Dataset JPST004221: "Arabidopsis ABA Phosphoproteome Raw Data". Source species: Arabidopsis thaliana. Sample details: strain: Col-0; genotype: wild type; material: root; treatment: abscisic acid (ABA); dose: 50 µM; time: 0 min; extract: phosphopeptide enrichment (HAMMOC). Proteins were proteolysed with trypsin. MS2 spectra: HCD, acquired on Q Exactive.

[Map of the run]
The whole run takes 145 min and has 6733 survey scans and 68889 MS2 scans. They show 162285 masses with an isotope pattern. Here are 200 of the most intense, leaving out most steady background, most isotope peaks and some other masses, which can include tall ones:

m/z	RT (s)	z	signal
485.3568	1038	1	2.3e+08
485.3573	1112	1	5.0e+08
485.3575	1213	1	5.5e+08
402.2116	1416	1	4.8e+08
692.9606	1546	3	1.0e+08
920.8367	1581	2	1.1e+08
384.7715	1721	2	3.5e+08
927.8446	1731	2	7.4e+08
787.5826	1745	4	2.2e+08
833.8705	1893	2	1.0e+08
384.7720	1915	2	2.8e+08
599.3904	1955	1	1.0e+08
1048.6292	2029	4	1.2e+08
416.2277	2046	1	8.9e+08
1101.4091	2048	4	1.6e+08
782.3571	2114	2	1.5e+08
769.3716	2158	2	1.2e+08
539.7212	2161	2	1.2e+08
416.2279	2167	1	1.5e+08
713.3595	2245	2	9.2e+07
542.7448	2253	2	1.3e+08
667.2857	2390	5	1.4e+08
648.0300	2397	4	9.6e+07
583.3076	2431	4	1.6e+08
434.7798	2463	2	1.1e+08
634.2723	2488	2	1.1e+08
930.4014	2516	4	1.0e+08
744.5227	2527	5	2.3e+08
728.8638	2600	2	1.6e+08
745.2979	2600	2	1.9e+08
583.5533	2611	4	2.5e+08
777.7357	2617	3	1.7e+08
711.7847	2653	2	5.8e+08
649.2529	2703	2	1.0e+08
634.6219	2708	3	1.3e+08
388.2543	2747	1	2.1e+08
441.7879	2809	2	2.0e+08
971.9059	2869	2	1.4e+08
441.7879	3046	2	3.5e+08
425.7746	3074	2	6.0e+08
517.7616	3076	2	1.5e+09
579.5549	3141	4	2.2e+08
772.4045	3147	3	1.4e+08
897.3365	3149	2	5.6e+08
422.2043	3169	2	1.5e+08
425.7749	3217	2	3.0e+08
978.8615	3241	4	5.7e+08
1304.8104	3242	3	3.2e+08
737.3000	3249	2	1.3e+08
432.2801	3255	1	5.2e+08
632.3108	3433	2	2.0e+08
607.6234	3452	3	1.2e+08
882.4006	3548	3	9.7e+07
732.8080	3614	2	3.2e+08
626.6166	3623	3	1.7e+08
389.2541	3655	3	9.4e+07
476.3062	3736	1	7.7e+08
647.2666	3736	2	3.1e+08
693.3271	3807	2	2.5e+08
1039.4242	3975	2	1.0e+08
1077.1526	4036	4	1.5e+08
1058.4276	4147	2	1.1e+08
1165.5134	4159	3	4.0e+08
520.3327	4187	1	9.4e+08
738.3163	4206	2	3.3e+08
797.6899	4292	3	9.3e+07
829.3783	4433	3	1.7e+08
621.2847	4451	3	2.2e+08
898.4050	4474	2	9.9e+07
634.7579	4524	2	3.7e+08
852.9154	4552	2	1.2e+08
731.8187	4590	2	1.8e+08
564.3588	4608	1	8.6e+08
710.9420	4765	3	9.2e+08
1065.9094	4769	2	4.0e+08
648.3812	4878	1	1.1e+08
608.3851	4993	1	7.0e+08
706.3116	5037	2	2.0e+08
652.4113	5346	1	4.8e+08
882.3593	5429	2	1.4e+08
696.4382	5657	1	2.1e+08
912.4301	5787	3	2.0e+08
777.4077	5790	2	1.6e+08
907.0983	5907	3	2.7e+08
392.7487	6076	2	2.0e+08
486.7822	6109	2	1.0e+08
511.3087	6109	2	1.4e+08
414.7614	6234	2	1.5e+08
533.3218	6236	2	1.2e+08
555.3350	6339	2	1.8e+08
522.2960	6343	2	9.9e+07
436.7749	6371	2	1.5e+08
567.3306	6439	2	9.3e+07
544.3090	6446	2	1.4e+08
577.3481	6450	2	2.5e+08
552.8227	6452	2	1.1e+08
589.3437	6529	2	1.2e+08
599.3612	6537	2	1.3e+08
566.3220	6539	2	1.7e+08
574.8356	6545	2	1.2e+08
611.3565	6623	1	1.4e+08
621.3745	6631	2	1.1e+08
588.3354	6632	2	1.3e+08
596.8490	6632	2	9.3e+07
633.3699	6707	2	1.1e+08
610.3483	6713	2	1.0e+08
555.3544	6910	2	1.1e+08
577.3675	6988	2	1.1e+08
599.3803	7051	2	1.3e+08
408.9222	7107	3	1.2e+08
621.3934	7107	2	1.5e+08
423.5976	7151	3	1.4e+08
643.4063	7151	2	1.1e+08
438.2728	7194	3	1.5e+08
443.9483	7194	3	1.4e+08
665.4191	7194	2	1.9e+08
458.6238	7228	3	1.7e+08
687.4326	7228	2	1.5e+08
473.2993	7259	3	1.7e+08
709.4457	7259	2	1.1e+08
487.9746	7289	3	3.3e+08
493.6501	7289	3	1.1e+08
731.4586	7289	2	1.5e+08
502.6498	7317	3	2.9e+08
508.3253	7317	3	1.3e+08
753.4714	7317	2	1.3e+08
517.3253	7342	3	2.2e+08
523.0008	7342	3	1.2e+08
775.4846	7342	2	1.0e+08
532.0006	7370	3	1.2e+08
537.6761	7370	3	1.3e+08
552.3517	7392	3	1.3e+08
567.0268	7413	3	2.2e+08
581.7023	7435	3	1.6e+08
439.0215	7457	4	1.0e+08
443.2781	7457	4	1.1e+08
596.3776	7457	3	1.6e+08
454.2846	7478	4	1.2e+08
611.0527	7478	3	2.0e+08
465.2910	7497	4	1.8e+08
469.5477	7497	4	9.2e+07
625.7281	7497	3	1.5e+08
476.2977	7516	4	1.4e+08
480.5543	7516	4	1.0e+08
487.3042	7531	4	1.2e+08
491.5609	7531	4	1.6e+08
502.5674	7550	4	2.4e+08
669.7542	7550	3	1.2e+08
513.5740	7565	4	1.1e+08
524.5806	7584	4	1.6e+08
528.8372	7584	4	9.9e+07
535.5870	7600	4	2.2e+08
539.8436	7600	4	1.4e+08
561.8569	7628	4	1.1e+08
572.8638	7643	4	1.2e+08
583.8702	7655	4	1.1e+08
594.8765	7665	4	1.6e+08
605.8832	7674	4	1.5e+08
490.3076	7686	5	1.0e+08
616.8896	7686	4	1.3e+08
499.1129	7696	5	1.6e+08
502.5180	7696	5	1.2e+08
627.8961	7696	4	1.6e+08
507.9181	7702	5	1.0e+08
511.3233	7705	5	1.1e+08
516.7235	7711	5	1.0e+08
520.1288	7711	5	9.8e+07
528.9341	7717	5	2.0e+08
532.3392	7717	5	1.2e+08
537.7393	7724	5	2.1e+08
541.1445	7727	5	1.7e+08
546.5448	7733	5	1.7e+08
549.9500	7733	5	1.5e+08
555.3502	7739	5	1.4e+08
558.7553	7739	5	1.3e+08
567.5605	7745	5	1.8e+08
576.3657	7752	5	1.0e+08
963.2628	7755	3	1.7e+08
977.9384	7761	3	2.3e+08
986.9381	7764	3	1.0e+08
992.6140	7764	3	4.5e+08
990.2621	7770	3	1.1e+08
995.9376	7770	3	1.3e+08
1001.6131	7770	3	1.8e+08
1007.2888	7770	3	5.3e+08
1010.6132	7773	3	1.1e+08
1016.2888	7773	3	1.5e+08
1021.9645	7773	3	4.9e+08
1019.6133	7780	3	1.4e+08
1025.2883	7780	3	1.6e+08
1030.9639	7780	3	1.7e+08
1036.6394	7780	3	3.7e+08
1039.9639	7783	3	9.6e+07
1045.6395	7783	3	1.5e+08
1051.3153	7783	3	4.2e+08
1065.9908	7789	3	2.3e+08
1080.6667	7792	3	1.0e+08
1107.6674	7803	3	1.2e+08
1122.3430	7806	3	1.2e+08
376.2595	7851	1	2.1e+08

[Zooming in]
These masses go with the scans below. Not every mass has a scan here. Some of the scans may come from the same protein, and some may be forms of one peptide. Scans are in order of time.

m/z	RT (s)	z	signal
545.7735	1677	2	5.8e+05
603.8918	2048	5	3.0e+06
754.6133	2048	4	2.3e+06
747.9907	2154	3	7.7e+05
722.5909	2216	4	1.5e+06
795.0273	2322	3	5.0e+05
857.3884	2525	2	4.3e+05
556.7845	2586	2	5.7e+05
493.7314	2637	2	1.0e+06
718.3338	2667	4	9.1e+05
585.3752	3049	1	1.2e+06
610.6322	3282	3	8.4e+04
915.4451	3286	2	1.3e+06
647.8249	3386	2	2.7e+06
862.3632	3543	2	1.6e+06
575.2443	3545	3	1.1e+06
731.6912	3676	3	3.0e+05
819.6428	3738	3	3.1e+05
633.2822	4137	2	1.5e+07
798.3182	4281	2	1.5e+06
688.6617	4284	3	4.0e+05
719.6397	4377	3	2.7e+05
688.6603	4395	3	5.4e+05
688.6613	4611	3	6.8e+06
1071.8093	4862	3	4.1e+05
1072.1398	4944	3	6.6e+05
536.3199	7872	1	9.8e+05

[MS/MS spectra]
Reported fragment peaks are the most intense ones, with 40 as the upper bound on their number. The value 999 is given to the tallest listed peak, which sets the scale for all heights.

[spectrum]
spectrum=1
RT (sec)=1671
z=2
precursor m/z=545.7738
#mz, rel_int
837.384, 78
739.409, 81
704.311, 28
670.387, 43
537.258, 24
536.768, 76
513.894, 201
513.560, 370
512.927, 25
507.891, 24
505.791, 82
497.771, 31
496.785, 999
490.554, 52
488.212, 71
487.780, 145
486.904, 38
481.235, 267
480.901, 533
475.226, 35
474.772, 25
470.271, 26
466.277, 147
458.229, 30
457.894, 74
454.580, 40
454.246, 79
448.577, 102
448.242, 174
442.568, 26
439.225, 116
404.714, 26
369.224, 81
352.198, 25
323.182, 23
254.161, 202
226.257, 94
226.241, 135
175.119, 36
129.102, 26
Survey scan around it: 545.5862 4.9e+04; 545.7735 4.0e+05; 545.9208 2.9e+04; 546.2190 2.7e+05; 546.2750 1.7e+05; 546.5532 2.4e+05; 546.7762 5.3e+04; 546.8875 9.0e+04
Peptide call: RPS(ph)SLTPPR
Reliability: fairly confident
Identified fragments:
175.119	y1+
254.161	b2+
323.182	b3-H3PO4+
352.198	y3-NH3+
369.224	y3+
470.271	y4+
496.785	precursor-H3PO4++
536.768	precursor-H2O++
537.258	precursor-NH3++
670.387	y6+
704.311	b6-H2O+
739.409	y7-H3PO4+
837.384	y7+

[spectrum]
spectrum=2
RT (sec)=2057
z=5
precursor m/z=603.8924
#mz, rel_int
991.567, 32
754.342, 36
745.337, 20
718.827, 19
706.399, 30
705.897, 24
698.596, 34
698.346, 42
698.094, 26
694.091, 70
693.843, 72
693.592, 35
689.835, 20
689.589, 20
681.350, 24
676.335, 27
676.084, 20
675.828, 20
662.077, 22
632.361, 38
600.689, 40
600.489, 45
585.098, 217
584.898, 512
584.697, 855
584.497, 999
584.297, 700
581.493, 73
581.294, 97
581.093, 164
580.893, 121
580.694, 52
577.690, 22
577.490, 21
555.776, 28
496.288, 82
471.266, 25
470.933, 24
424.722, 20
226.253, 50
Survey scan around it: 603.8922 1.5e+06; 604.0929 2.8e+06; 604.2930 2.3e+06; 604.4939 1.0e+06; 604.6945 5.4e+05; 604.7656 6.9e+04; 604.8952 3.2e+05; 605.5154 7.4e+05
Peptide call: KQQEQPHTDQESAFGSKPS(ph)PARPVSAK
Reliability: doubtful
Other contenders: KQQEQPHTDQESAFGSKPSPARPVS(ph)AK (doubtful)
Identified fragments (first sequence):
496.288	y10-H3PO4++
584.297	precursor-H3PO4^5
584.497	precursor-H3PO4^5 iso1
584.697	precursor-H3PO4^5 iso2
584.898	precursor-H3PO4^5 iso3
600.489	precursor-NH3^5
600.689	precursor-NH3^5 iso1
632.361	y13-H3PO4++
681.350	y13++
705.897	y14-H3PO4++
706.399	y14-H3PO4++ iso1
718.827	b12++
745.337	b13-H2O++
754.342	b13++
991.567	y10-H3PO4+

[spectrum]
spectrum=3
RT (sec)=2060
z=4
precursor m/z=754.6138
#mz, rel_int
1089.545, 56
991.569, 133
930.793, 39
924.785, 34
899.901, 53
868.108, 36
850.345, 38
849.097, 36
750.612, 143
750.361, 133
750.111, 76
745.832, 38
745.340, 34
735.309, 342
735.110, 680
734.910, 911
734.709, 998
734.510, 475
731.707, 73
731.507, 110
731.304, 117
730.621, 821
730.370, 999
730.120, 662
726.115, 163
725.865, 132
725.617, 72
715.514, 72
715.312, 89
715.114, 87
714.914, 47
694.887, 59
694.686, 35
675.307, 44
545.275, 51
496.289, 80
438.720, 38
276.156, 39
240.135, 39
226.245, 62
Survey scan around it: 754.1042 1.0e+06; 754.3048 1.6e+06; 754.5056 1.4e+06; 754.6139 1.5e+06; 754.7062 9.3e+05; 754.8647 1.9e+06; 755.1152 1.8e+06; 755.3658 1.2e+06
Peptide call: KQQEQPHTDQESAFGSKPS(ph)PARPVSAK
Reliability: doubtful
Other contenders: KQQEQPHTDQESAFGSKPSPARPVS(ph)AK (doubtful)
Identified fragments (first sequence):
240.135	b2-NH3+
438.720	b7++
496.289	y10-H3PO4++
545.275	y10++
675.307	b11++
730.120	precursor-H3PO4++++
730.370	precursor-H3PO4++++ iso1
730.621	precursor-H3PO4++++ iso2
745.340	b13-H2O++
745.832	b13-NH3++
750.111	precursor-H2O++++
750.361	precursor-NH3++++
750.612	precursor-NH3++++ iso1
899.901	b16++
991.569	y10-H3PO4+
1089.545	y10+

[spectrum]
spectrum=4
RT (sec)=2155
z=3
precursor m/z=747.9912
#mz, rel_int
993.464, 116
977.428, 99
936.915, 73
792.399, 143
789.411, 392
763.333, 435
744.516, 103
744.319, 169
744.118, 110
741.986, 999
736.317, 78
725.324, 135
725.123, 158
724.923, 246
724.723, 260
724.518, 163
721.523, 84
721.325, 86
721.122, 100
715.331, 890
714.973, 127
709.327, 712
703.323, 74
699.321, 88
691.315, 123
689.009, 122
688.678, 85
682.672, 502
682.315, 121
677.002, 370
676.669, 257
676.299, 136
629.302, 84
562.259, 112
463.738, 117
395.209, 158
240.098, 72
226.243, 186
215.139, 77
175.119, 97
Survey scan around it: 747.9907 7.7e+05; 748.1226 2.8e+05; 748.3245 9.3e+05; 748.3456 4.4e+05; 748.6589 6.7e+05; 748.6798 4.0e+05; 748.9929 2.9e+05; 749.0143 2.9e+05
Peptide call: EKDS(ph)PRS(ph)QLDHPTTESVR
Reliability: tentative
Identified fragments:
175.119	y1+
395.209	y7++
463.738	y8++
715.331	precursor-H3PO4+++
725.324	y12++
741.986	precursor-H2O+++
789.411	y7+

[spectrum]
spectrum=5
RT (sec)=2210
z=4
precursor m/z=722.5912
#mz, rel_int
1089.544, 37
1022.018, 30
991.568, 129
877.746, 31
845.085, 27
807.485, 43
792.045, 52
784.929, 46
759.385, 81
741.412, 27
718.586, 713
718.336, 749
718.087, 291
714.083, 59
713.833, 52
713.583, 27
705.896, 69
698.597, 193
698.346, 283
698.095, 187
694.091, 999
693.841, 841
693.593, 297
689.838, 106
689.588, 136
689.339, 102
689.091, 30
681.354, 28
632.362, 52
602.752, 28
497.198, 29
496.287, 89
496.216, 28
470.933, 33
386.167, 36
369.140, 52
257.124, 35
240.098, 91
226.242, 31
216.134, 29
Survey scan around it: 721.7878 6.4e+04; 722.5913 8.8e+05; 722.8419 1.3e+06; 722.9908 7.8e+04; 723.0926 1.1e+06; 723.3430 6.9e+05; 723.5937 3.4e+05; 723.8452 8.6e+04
Peptide call: QQEQPHTDQESAFGSKPSPARPVS(ph)AK
Reliability: tentative
Other contenders: QQEQPHTDQESAFGSKPS(ph)PARPVSAK (doubtful)
Identified fragments (first sequence):
240.098	b2-NH3+
257.124	b2+
369.140	b3-NH3+
386.167	b3+
496.216	b4-H2O+
496.287	y10-H3PO4++
497.198	b4-NH3+
602.752	b10-NH3++
632.362	y13-H3PO4++
681.354	y13++
698.095	precursor-H3PO4++++
698.346	precursor-H3PO4++++ iso1
698.597	precursor-H3PO4++++ iso2
705.896	y14-H3PO4++
718.087	precursor-H2O++++
718.336	precursor-NH3++++
718.586	precursor-NH3++++ iso1
741.412	y15-H3PO4++
784.929	y16-H3PO4++
792.045	y22+++
807.485	y8-H3PO4+
877.746	y24+++
991.568	y10-H3PO4+
1089.544	y10+

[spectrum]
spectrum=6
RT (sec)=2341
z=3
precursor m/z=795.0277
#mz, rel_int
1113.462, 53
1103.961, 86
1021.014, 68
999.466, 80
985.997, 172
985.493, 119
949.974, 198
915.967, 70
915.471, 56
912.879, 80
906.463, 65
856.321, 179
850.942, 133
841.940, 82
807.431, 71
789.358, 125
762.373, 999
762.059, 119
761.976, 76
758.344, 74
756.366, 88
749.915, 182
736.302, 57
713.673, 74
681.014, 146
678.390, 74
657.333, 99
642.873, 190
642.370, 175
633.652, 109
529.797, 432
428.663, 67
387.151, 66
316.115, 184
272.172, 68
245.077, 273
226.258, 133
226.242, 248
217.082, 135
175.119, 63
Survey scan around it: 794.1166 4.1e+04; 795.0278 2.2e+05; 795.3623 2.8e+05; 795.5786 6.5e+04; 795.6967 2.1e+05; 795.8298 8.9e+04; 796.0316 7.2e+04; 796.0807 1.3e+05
Peptide call: DEAASES(ph)DGSAPKPPRPPQPNR
Reliability: tentative
Other contenders: DEAAS(ph)ESDGSAPKPPRPPQPNR (doubtful)
Identified fragments (first sequence):
175.119	y1+
217.082	a2+
245.077	b2+
316.115	b3+
387.151	b4+
529.797	y9++
642.370	y11++
642.873	y11++ iso1
713.673	y20+++
749.915	y14++
762.373	precursor-H3PO4+++
789.358	precursor-NH3+++
807.431	y15++
841.940	y16-H3PO4++
906.463	y17-H3PO4++
949.974	y18-H3PO4++
985.493	y19-H3PO4++
985.997	y19-H3PO4++ iso1
1021.014	y20-H3PO4++

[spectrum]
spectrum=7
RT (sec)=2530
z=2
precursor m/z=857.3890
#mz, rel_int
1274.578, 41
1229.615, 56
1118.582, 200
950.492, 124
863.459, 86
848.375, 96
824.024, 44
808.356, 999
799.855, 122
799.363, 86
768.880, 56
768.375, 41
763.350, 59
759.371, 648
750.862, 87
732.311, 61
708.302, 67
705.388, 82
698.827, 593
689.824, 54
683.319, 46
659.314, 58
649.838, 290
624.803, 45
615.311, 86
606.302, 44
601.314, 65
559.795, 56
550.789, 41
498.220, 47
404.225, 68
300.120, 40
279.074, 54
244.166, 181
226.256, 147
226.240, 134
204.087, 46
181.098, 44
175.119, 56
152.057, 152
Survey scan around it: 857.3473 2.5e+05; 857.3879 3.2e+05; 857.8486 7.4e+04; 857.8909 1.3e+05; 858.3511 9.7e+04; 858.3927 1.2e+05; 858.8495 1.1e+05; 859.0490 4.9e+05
Peptide call: TSEPT(ph)PASGTSTITQR
Reliability: confident
Identified fragments:
175.119	y1+
300.120	b3-H2O+
404.225	y3+
498.220	b5-H3PO4+
550.789	y11-H2O++
559.795	y11++
601.314	y12-H3PO4++
649.838	y13-H3PO4++
689.824	y13-H2O++
698.827	y13++
705.388	y6+
763.350	y14++
863.459	y8+
950.492	y9+
1118.582	y11+

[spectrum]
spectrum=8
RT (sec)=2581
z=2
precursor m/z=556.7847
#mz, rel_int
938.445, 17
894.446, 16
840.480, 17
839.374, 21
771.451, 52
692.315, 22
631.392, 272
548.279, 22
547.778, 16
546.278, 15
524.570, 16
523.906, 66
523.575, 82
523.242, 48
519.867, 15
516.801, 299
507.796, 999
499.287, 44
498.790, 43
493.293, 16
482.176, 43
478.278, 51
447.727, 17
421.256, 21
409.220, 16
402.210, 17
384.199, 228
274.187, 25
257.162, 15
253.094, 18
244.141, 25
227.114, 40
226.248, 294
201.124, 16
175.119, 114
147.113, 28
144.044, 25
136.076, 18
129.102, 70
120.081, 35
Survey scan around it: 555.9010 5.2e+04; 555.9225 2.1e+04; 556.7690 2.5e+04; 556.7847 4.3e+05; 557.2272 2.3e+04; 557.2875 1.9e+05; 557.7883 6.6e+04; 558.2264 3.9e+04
Peptide call: SRAS(ph)PLFVR
Reliability: confident
Identified fragments:
120.081	immonium F
175.119	y1+
227.114	b2-NH3+
244.141	b2+
257.162	y2-NH3+
274.187	y2+
384.199	b4-H3PO4+
421.256	y3+
482.176	b4+
507.796	precursor-H3PO4++
547.778	precursor-H2O++
548.279	precursor-H2O++ iso1
631.392	y5+
692.315	b6+
771.451	y7-H3PO4+
839.374	b7+
840.480	b8-H3PO4+
938.445	b8+

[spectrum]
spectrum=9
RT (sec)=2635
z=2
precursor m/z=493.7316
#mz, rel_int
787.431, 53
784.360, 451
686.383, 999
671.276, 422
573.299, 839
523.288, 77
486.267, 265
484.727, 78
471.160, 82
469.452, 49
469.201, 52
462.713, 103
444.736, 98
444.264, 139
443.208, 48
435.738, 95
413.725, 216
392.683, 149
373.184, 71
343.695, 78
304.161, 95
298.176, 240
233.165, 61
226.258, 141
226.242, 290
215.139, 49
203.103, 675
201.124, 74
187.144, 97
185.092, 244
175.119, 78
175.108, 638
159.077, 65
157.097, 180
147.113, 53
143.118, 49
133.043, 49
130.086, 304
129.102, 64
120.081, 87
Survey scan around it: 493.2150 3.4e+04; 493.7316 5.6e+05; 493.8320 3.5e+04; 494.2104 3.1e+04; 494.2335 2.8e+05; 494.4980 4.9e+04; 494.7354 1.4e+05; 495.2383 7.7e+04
Peptide call: TTLSLS(ph)ER
Reliability: confident
Identified fragments:
175.108	a2+
175.119	y1+
185.092	b2-H2O+
187.144	int(TL-CO)
201.124	int(LS)
203.103	b2+
215.139	int(TL)
298.176	b3-H2O+
304.161	y2+
343.695	y6-H3PO4++
373.184	y3-H3PO4+
392.683	y6++
443.208	y7++
471.160	y3+
484.727	precursor-H2O++
486.267	y4-H3PO4+
573.299	y5-H3PO4+
671.276	y5+
686.383	y6-H3PO4+
784.360	y6+
787.431	y7-H3PO4+

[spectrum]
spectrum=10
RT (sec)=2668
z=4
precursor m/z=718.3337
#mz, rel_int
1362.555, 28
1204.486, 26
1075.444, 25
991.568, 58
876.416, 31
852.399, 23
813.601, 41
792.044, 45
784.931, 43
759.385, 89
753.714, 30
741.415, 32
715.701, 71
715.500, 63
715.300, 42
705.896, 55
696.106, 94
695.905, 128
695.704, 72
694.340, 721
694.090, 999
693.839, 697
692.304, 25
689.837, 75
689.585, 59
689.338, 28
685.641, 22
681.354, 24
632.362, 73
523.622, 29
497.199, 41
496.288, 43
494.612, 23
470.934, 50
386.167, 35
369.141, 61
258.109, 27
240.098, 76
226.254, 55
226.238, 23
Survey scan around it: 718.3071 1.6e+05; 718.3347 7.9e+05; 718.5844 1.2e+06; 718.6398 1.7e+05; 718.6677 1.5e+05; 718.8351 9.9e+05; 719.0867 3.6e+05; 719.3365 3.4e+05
Peptide call: (pyro)-QQEQPHTDQESAFGSKPS(ph)PARPVSAK
Reliability: tentative
Other contenders: (pyro)-QQEQPHTDQESAFGSKPSPARPVS(ph)AK (doubtful)
Identified fragments (first sequence):
240.098	b2+
369.141	b3+
386.167	int(QEQ)
496.288	y10-H3PO4++
497.199	b4+
632.362	y13-H3PO4++
681.354	y13++
693.839	precursor-H3PO4++++
694.090	precursor-H3PO4++++ iso1
694.340	precursor-H3PO4++++ iso2
705.896	y14-H3PO4++
741.415	y15-H3PO4++
784.931	y16-H3PO4++
792.044	y22+++
991.568	y10-H3PO4+
1075.444	b9+
1204.486	b10+
1362.555	b12+

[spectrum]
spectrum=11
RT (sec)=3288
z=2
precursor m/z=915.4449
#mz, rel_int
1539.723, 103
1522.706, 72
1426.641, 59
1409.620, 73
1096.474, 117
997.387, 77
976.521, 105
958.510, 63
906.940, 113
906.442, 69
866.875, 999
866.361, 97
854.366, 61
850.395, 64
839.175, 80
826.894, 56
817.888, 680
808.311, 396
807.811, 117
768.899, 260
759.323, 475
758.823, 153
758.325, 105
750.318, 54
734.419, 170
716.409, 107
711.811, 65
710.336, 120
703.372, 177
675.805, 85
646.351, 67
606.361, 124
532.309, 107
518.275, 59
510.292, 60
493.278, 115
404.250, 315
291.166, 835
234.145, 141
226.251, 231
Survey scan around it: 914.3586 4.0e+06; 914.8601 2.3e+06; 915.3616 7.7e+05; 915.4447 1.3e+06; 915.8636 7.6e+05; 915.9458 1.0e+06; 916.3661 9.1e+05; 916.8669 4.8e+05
Peptide call: EILHIQGGQC(triox)GNQIGSK
Reliability: fairly confident
Identified fragments:
234.145	y2+
291.166	y3+
404.250	y4+
493.278	b4+
532.309	y5+
606.361	b5+
646.351	y6+
703.372	y7+
716.409	b6-H2O+
734.419	b6+
854.366	y8+
906.442	precursor-H2O++
906.940	precursor-H2O++ iso1
958.510	b9-H2O+
976.521	b9+
1096.474	y11+
1409.620	b13-NH3+
1426.641	b13+
1522.706	b14-NH3+
1539.723	b14+

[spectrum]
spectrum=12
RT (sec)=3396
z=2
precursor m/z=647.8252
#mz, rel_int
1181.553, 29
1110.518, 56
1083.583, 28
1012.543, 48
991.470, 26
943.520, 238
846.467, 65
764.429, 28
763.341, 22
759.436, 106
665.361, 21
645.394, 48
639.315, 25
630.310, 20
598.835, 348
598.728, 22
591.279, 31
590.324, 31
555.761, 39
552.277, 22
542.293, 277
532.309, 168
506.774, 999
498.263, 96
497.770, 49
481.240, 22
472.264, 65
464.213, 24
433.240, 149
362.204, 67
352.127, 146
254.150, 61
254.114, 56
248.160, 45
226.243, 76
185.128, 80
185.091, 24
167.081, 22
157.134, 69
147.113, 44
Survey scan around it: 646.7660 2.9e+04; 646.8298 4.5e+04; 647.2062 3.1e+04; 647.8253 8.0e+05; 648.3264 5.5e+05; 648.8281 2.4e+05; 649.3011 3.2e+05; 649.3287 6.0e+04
Peptide call: IAS(ph)PSNIVANTK
Reliability: confident
Identified fragments:
147.113	y1+
157.134	a2+
167.081	int(PS-H2O)
185.091	int(PS)
185.128	b2+
248.160	y2+
254.150	b3-H3PO4+
352.127	b3+
362.204	y3+
433.240	y4+
472.264	y9++
506.774	y10-H3PO4++
532.309	y5+
542.293	y11-H3PO4++
552.277	b6-H3PO4+
555.761	y10++
591.279	y11++
598.835	precursor-H3PO4++
639.315	precursor-NH3++
645.394	y6+
665.361	b7-H3PO4+
759.436	y7+
763.341	b7+
764.429	b8-H3PO4+
846.467	y8+
943.520	y9+
1012.543	y10-H3PO4+
1083.583	y11-H3PO4+
1110.518	y10+
1181.553	y11+

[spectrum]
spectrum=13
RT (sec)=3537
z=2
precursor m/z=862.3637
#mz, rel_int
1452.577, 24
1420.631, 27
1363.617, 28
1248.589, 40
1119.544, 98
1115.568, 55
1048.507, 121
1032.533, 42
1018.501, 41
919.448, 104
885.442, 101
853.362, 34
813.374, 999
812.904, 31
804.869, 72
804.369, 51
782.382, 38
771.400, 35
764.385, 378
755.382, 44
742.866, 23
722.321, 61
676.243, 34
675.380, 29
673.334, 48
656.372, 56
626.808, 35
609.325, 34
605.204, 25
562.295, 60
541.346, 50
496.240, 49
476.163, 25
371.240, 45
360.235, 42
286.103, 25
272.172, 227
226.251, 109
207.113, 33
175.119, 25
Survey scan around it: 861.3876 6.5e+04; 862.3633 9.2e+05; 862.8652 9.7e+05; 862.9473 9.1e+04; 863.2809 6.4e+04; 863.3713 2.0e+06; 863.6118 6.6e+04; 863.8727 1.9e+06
Peptide call: T(ph)VTET(ph)IDEISDGRK
Reliability: fairly confident
Other contenders: T(ph)VT(ph)ETIDEISDGRK (doubtful)
Identified fragments (first sequence):
360.235	y3+
562.295	y5+
673.334	y12-H3PO4++
675.380	y6+
722.321	y12++
813.374	precursor-H3PO4++
853.362	precursor-H2O++
919.448	y8+
1032.533	y9+
1115.568	y10-H3PO4+

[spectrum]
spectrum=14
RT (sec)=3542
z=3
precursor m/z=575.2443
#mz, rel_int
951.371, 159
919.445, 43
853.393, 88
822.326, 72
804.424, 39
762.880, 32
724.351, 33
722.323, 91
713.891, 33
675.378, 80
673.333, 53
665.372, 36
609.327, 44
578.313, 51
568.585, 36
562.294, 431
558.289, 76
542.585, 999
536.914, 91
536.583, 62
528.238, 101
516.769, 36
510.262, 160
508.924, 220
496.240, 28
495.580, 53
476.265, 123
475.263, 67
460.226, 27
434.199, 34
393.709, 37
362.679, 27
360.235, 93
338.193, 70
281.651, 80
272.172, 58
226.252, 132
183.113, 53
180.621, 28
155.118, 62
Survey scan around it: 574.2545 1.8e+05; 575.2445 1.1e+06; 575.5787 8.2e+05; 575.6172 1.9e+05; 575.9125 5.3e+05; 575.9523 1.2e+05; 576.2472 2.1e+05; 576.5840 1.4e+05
Same neutral mass as scan 13, at another charge and at about the same time. Recurring here: that scan's y3+, y5+, y6+, y8+ and y12++.
Peptide call: T(ph)VTET(ph)IDEISDGRK
Reliability: fairly confident
Other contenders: T(ph)VT(ph)ETIDEISDGRK (doubtful)
Identified fragments (first sequence):
180.621	y3++
183.113	b2-H3PO4+
281.651	y5++
338.193	y6++
360.235	y3+
393.709	y7-H2O++
460.226	y8++
475.263	y4+
516.769	y9++
542.585	precursor-H3PO4+++
558.289	y10-H3PO4++
562.294	y5+
673.333	y12-H3PO4++
675.378	y6+
722.323	y12++
804.424	y7+
822.326	b7-H3PO4+
919.445	y8+
951.371	b8-H3PO4+

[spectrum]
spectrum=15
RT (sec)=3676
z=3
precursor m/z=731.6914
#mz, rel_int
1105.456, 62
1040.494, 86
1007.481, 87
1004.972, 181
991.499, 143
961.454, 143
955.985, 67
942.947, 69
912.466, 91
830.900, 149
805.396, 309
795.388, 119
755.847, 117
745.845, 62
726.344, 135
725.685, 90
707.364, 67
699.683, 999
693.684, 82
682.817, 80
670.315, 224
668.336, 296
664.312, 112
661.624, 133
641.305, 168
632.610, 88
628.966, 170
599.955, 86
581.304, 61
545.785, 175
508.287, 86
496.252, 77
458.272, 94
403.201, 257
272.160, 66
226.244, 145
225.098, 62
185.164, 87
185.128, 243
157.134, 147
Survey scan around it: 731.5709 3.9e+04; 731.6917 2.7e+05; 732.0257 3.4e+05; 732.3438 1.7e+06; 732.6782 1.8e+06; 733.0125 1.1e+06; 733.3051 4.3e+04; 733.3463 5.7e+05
Relative to scan 12, this peptide measures about 898.42 Da heavier. Recurring here: scan 12's b2+. Shifted by that mass, divided by the ion's charge: that scan's y10++ to 1004.972 (y19++ here), y11++ to 1040.494 (y20++ here).
Peptide call: IASPSNIVANTKDDAAS(ph)PVSR
Reliability: fairly confident
Identified fragments:
157.134	a2+
185.128	b2+
272.160	b3+
458.272	y4+
641.305	y18+++
670.315	y19+++
725.685	precursor-H2O+++
755.847	y14++
912.466	y18-H3PO4++
955.985	y19-H3PO4++
961.454	y18++
991.499	y20-H3PO4++
1004.972	y19++
1040.494	y20++

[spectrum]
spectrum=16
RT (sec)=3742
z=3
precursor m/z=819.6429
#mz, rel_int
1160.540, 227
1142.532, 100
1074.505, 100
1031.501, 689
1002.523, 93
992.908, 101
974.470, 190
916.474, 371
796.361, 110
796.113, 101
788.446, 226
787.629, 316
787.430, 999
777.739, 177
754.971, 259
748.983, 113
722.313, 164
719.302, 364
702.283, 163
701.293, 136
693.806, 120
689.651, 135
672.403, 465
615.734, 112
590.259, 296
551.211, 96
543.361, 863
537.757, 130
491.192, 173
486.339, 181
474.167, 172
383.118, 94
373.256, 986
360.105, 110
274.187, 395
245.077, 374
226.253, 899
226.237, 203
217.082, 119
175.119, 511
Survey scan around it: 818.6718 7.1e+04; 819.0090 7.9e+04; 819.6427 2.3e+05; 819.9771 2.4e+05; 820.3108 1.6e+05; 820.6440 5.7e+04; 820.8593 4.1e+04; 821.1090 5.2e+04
Peptide call: QNTM(ox)VES(ph)S(ph)DEEDEDEGIVVR
Reliability: confident
Identified fragments:
175.119	y1+
217.082	int(DE-CO)
245.077	int(DE)
274.187	y2+
360.105	int(DED)
373.256	y3+
474.167	b4-NH3+
486.339	y4+
491.192	b4+
543.361	y5+
590.259	b5+
672.403	y6+
693.806	y12-H2O++
701.293	b6-H2O+
719.302	b6+
787.430	y7+
916.474	y8+
1031.501	y9+
1142.532	y10-H2O+
1160.540	y10+

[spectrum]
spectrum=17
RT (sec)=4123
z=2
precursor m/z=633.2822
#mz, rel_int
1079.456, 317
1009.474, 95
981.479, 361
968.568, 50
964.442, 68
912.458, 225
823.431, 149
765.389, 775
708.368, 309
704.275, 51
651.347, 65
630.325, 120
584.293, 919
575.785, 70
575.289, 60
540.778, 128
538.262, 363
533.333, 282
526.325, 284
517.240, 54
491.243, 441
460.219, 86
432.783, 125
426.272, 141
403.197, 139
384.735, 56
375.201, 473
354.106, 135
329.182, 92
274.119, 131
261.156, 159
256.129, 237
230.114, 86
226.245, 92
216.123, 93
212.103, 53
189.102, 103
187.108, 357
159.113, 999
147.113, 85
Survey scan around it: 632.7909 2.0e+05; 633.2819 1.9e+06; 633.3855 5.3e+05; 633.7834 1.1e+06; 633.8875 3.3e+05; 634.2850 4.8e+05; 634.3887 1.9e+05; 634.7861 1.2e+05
Peptide call: SVS(ph)FGGIYNNK
Reliability: confident
Identified fragments:
147.113	y1+
159.113	a2+
187.108	b2+
256.129	b3-H3PO4+
261.156	y2+
354.106	b3+
375.201	y3+
403.197	b4-H3PO4+
460.219	b5-H3PO4+
491.243	y9-H3PO4++
517.240	b6-H3PO4+
538.262	y4+
540.778	y10-H3PO4++
584.293	precursor-H3PO4++
630.325	b7-H3PO4+
651.347	y5+
708.368	y6+
765.389	y7+
912.458	y8+
981.479	y9-H3PO4+
1079.456	y9+

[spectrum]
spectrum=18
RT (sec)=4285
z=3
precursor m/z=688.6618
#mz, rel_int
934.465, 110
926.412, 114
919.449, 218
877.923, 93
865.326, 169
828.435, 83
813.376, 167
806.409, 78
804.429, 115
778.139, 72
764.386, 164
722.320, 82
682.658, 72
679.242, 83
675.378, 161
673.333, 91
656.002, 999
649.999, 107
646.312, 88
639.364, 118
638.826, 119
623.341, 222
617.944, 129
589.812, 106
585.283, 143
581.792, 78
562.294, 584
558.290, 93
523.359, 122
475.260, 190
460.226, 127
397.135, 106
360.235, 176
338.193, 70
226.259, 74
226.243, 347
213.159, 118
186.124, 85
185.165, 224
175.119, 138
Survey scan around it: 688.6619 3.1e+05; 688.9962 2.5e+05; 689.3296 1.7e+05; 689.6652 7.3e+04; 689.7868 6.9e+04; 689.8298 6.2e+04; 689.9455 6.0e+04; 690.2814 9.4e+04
Relative to scan 13, the neutral mass is about 340.25 Da heavier. The peaks in common include that scan's y3+, y5+, y6+, y8+ and y12++.
Peptide call: LVKT(ph)VTET(ph)IDEISDGRK
Reliability: fairly confident
Other contenders: LVKT(ph)VT(ph)ETIDEISDGRK (doubtful)
Identified fragments (first sequence):
185.165	a2+
213.159	b2+
338.193	y6++
360.235	y3+
460.226	y8++
475.260	y4+
523.359	b5-H3PO4+
558.290	y10-H3PO4++
562.294	y5+
581.792	b10-H3PO4++
617.944	y15+++
646.312	b11-H3PO4++
656.002	precursor-H3PO4+++
673.333	y12-H3PO4++
675.378	y6+
682.658	precursor-H2O+++
722.320	y12++
804.429	y7+
813.376	y14-H3PO4++
919.449	y8+
926.412	y15++
934.465	b8-H3PO4+

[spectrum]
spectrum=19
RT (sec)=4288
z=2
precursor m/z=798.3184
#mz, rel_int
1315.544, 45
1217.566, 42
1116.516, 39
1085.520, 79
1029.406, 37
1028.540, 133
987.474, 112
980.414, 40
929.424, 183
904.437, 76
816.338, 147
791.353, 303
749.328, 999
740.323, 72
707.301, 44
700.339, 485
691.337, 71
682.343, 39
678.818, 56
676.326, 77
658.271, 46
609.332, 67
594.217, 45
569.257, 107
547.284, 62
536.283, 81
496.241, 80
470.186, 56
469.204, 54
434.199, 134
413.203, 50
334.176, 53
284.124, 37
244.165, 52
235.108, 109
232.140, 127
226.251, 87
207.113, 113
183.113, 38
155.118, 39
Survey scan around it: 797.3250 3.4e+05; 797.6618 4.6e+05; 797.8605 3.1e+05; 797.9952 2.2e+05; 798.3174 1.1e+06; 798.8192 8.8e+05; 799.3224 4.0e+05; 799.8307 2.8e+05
Compared with scan 14, this peptide measures about 128.09 Da lighter. Moved by the same mass: scan 14's y3+ to 232.140 (y2+ here), y5+ to 434.199 (y4+ here), y6+ to 547.284 (y5+ here), y7+ to 676.326 (y6+ here), y8+ to 791.353 (y7+ here).
Peptide call: T(ph)VTET(ph)IDEISDGR
Reliability: confident
Identified fragments:
183.113	b2-H3PO4+
232.140	y2+
413.203	b4-H3PO4+
434.199	y4+
547.284	y5+
594.217	b5-H3PO4+
658.271	y11++
676.326	y6+
707.301	b6-H3PO4+
749.328	precursor-H3PO4++
791.353	y7+
904.437	y8+
987.474	y9-H3PO4+
1116.516	y10-H3PO4+
1217.566	y11-H3PO4+
1315.544	y11+

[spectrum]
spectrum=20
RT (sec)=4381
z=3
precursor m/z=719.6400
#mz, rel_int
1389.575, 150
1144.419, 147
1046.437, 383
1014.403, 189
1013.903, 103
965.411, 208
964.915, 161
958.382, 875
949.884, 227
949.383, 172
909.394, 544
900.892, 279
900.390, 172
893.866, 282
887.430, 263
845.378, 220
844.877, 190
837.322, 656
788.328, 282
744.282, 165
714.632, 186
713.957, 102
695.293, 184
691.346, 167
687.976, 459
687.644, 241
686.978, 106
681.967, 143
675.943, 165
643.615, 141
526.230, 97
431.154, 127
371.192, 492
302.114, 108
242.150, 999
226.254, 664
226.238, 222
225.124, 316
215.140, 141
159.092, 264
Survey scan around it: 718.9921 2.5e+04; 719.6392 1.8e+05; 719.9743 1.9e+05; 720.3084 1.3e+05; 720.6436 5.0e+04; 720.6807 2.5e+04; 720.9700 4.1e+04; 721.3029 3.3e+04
Peptide call: LQEIWDEVGES(ph)DEERDK
Reliability: fairly confident
Identified fragments:
159.092	immonium W
225.124	b2-NH3+
242.150	b2+
302.114	int(WD)
371.192	b3+
431.154	int(WDE)
686.978	precursor-H3PO4+++
695.293	y12-H3PO4++
713.957	precursor-NH3+++
744.282	y12++
788.328	y13-H3PO4++
837.322	y13++
844.877	y14-H3PO4++
845.378	y14-H3PO4++ iso1
893.866	y14++
909.394	y15-H3PO4++
949.383	y15-H2O++
949.884	y15-H2O++ iso1
958.382	y15++
1013.903	y16-NH3++
1014.403	y16-NH3++ iso1
1046.437	y9-H3PO4+
1144.419	y9+
1389.575	y12-H3PO4+

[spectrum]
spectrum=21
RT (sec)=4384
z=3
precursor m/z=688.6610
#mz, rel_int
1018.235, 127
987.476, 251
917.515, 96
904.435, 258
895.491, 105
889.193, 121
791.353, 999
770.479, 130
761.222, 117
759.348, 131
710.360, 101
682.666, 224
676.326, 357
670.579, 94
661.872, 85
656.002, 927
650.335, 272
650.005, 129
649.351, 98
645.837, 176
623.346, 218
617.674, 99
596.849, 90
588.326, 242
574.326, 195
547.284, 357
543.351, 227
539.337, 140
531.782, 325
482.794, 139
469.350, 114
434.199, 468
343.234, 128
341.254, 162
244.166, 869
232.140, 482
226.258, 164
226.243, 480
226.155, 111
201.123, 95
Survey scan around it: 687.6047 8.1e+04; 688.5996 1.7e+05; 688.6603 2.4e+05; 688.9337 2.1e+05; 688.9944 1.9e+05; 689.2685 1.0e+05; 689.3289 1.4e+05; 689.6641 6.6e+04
Against scan 19, the neutral mass is about 468.34 Da heavier. Shared peaks include scan 19's y2+, y4+, y5+, y6+, y7+ and y8+.
Peptide call: KLVKT(ph)VTET(ph)IDEISDGR
Reliability: tentative
Other contenders: KLVKTVT(ph)ET(ph)IDEISDGR (doubtful); KLVKT(ph)VT(ph)ETIDEISDGR (doubtful)
Identified fragments (first sequence):
201.123	int(VT)
232.140	y2+
341.254	b3+
434.199	y4+
469.350	b4+
531.782	b9-H3PO4++
547.284	y5+
588.326	b10-H3PO4++
645.837	b11-H3PO4++
656.002	precursor-H3PO4+++
676.326	y6+
710.360	b12-H3PO4++
759.348	b12++
791.353	y7+
904.435	y8+
987.476	y9-H3PO4+

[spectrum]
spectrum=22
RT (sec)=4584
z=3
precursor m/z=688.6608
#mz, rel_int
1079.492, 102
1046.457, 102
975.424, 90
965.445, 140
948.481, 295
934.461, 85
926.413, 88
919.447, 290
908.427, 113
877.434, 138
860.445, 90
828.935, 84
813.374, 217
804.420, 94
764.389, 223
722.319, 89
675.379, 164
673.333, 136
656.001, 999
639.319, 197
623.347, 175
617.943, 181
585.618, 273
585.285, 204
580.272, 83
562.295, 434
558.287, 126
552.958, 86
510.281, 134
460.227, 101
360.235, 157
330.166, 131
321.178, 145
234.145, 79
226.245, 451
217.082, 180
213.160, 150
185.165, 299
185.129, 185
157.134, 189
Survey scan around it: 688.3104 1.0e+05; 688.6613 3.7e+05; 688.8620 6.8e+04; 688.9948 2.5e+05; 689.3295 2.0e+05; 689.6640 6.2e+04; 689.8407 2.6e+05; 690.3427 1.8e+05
The same precursor as scan 18, but 5 min later. Recurring here: that scan's y5+, y6+, y7+, y8+, y8++, y12++, y15++ and y15+++.
Peptide call: LVKT(ph)VTET(ph)IDEISDGRK
Reliability: fairly confident
Other contenders: LVKT(ph)VT(ph)ETIDEISDGRK (doubtful)
Identified fragments (first sequence):
185.165	a2+
213.160	b2+
330.166	int(VTE)
360.235	y3+
460.227	y8++
558.287	y10-H3PO4++
562.295	y5+
617.943	y15+++
656.001	precursor-H3PO4+++
673.333	y12-H3PO4++
675.379	y6+
722.319	y12++
804.420	y7+
813.374	y14-H3PO4++
919.447	y8+
926.413	y15++
934.461	b8-H3PO4+

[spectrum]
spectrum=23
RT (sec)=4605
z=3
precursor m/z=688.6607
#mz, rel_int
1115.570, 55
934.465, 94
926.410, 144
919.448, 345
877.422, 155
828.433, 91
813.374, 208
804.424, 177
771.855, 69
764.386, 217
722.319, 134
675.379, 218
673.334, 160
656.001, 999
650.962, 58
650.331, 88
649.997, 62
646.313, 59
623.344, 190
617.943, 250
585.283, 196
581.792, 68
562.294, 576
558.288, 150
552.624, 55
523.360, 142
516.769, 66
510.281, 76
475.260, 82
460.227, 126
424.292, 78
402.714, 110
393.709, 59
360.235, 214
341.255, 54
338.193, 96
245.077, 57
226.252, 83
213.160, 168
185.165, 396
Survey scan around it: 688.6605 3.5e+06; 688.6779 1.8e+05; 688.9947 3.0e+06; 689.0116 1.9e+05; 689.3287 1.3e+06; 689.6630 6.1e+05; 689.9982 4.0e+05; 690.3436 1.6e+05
The same precursor as scan 22 and at about the same time. Shared peaks include scan 22's y5+, y6+, y7+, y8+, y8++, y12++, y15++ and y15+++.
Peptide call: LVKT(ph)VTET(ph)IDEISDGRK
Reliability: confident
Identified fragments:
185.165	a2+
213.160	b2+
245.077	int(DE)
338.193	y6++
341.255	b3+
360.235	y3+
393.709	y7-H2O++
402.714	y7++
424.292	b4-H3PO4+
460.227	y8++
475.260	y4+
516.769	y9++
523.360	b5-H3PO4+
558.288	y10-H3PO4++
562.294	y5+
581.792	b10-H3PO4++
617.943	y15+++
646.313	b11-H3PO4++
650.962	y16+++
656.001	precursor-H3PO4+++
673.334	y12-H3PO4++
675.379	y6+
722.319	y12++
771.855	y13++
804.424	y7+
813.374	y14-H3PO4++
877.422	y15-H3PO4++
919.448	y8+
926.410	y15++
934.465	b8-H3PO4+
1115.570	y10-H3PO4+

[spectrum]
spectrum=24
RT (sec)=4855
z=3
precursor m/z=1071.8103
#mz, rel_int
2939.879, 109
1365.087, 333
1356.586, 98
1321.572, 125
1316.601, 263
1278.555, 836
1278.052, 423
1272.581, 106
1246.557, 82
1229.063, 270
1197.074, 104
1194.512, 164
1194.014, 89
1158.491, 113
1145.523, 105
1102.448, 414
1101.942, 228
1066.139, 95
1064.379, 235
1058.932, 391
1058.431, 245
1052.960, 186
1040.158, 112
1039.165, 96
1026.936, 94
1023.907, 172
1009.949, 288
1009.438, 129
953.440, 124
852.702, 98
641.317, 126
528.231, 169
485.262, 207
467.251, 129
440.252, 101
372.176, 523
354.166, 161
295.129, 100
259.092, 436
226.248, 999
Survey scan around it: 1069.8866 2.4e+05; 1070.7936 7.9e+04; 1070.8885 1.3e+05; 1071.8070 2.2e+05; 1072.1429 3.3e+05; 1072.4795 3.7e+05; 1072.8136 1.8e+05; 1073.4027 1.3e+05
Peptide call: EELISSPAALSPSNGNQS(ph)FHNSSEASGIM(ox)R
Reliability: tentative
Other contenders: EELISSPAALSPSNGNQSFHNSSEAS(ph)GIM(ox)R (doubtful); EELISSPAALSPS(ph)NGNQSFHNSSEASGIM(ox)R (doubtful); EELISSPAALSPSNGNQSFHNSS(ph)EASGIM(ox)R (doubtful)
Identified fragments (first sequence):
259.092	b2+
354.166	b3-H2O+
372.176	b3+
440.252	int(PAALS)
467.251	b4-H2O+
485.262	b4+
641.317	b6-H2O+
953.440	y9+
1009.438	y19-H3PO4++
1009.949	y19-H3PO4++ iso1
1039.165	precursor-H3PO4+++
1052.960	y20-H3PO4++
1058.431	y19++
1058.932	y19++ iso1
1066.139	precursor-NH3+++
1101.942	y20++
1102.448	y20++ iso1
1158.491	y21++
1194.014	y22++
1194.512	y22++ iso1
1229.063	y24-H3PO4++
1272.581	y25-H3PO4++
1278.052	y24++
1278.555	y24++ iso1
1321.572	y25++
1356.586	y26-NH3++
1365.087	y26++

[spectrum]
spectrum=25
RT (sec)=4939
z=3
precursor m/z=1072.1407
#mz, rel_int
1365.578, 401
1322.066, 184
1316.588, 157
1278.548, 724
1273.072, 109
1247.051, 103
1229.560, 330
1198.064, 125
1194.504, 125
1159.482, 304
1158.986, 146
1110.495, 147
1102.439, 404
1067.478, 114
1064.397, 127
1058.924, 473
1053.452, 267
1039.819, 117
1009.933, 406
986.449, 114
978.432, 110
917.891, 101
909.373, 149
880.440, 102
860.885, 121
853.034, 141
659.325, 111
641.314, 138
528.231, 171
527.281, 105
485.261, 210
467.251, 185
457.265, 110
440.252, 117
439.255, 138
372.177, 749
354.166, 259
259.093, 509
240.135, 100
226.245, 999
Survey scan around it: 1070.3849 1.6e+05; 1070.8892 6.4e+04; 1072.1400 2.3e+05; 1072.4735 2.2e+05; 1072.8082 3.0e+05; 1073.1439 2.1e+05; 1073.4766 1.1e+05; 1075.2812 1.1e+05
Peptide call: EELISSPAALSPSN(deam)GNQS(ph)FHNSSEASGIM(ox)R
Reliability: leaning
Other contenders: EELISSPAALSPSNGN(deam)QS(ph)FHNSSEASGIM(ox)R (doubtful)
Identified fragments (first sequence):
240.135	int(PAA)
259.093	b2+
354.166	b3-H2O+
372.177	b3+
440.252	int(PAALS)
457.265	a4+
467.251	b4-H2O+
485.261	b4+
641.314	b6-H2O+
659.325	b6+
880.440	b9-H2O+
909.373	y16++
917.891	y17-H3PO4++
1009.933	y19-H3PO4++
1053.452	y20-H3PO4++
1058.924	y19++
1067.478	y10+
1102.439	y20++
1158.986	y21++
1159.482	y21++ iso1
1194.504	y22++
1229.560	y24-H3PO4++
1273.072	y25-H3PO4++
1278.548	y24++
1316.588	y26-H3PO4++
1322.066	y25++
1365.578	y26++

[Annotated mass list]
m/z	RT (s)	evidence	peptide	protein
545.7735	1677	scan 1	RPS(ph)SLTPPR	NHX7
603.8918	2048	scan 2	KQQEQPHTDQESAFGSKPS(ph)PARPVSAK (only a guess)	MAP65-2, if the peptide is right
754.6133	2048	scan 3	KQQEQPHTDQESAFGSKPS(ph)PARPVSAK (only a guess)	MAP65-2, if the peptide is right
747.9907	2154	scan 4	EKDS(ph)PRS(ph)QLDHPTTESVR (uncertain)	Arabidopsis thaliana genomic DNA, chromosome 5, P1 clone:MOK16 (Q9LYX4), if the peptide is right
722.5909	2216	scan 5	QQEQPHTDQESAFGSKPSPARPVS(ph)AK (site uncertain)	MAP65-2
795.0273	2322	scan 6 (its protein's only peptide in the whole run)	DEAASES(ph)DGSAPKPPRPPQPNR (site uncertain)	Cystic fibrosis transmembrane conductance regulator (A0A178W8X8) (rests on one peptide)
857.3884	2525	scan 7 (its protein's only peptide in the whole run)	TSEPT(ph)PASGTSTITQR	At2g38480 (rests on one peptide)
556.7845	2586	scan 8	SRAS(ph)PLFVR	Arabidopsis thaliana genomic DNA, chromosome 5, P1 clone:MOK16 (Q9LYX4)
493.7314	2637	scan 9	TTLSLS(ph)ER	NHX7
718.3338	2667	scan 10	(pyro)-QQEQPHTDQESAFGSKPS(ph)PARPVSAK (site uncertain)	MAP65-2
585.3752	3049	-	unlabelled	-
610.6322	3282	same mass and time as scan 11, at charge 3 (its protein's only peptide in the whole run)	EILHIQGGQC(triox)GNQIGSK	TUBB7 (or a close relative) (rests on one peptide)
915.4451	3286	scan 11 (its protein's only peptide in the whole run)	EILHIQGGQC(triox)GNQIGSK	TUBB7 (or a close relative) (rests on one peptide)
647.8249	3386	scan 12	IAS(ph)PSNIVANTK	MAP65-2
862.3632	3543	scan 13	T(ph)VTET(ph)IDEISDGRK (site uncertain)	STN7
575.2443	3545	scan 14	T(ph)VTET(ph)IDEISDGRK (site uncertain)	STN7
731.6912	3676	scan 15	IASPSNIVANTKDDAAS(ph)PVSR	MAP65-2
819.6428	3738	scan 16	QNTM(ox)VES(ph)S(ph)DEEDEDEGIVVR	NHX7
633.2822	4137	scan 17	SVS(ph)FGGIYNNK	NHX7
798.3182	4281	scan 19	T(ph)VTET(ph)IDEISDGR	STN7
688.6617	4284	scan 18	LVKT(ph)VTET(ph)IDEISDGRK (site uncertain)	STN7
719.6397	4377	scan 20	LQEIWDEVGES(ph)DEERDK	MAP65-2
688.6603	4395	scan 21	KLVKT(ph)VTET(ph)IDEISDGR (site uncertain)	STN7
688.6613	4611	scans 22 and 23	LVKT(ph)VTET(ph)IDEISDGRK	STN7
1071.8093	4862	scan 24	EELISSPAALSPSNGNQS(ph)FHNSSEASGIM(ox)R (site uncertain)	NHX7
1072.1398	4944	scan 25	EELISSPAALSPSN(deam)GNQS(ph)FHNSSEASGIM(ox)R (uncertain)	NHX7
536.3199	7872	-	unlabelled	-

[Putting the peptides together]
- Scans 1, 9, 16, 17, 24 and 25: 5 peptides of Sodium/hydrogen exchanger 7 (NHX7, Q9LKW9). These scans cover residues 920-949, 984-992, 1028-1035, 1052-1062 and 1114-1133 of its 1146 residues.
- Scans 5, 10, 12, 15 and 20: 4 peptides of 65-kDa microtubule-associated protein 2 (MAP65-2, Q8LEG3). These scans cover residues 23-39, 486-511 and 550-570 of its 578 residues. Scans 2 and 3 may belong here too.
- Scans 13, 14, 18, 19, 21, 22 and 23: 4 peptides of Serine/threonine-protein kinase STN7, chloroplastic (STN7, Q9S713). These scans cover residues 533-550 of its 562 residues.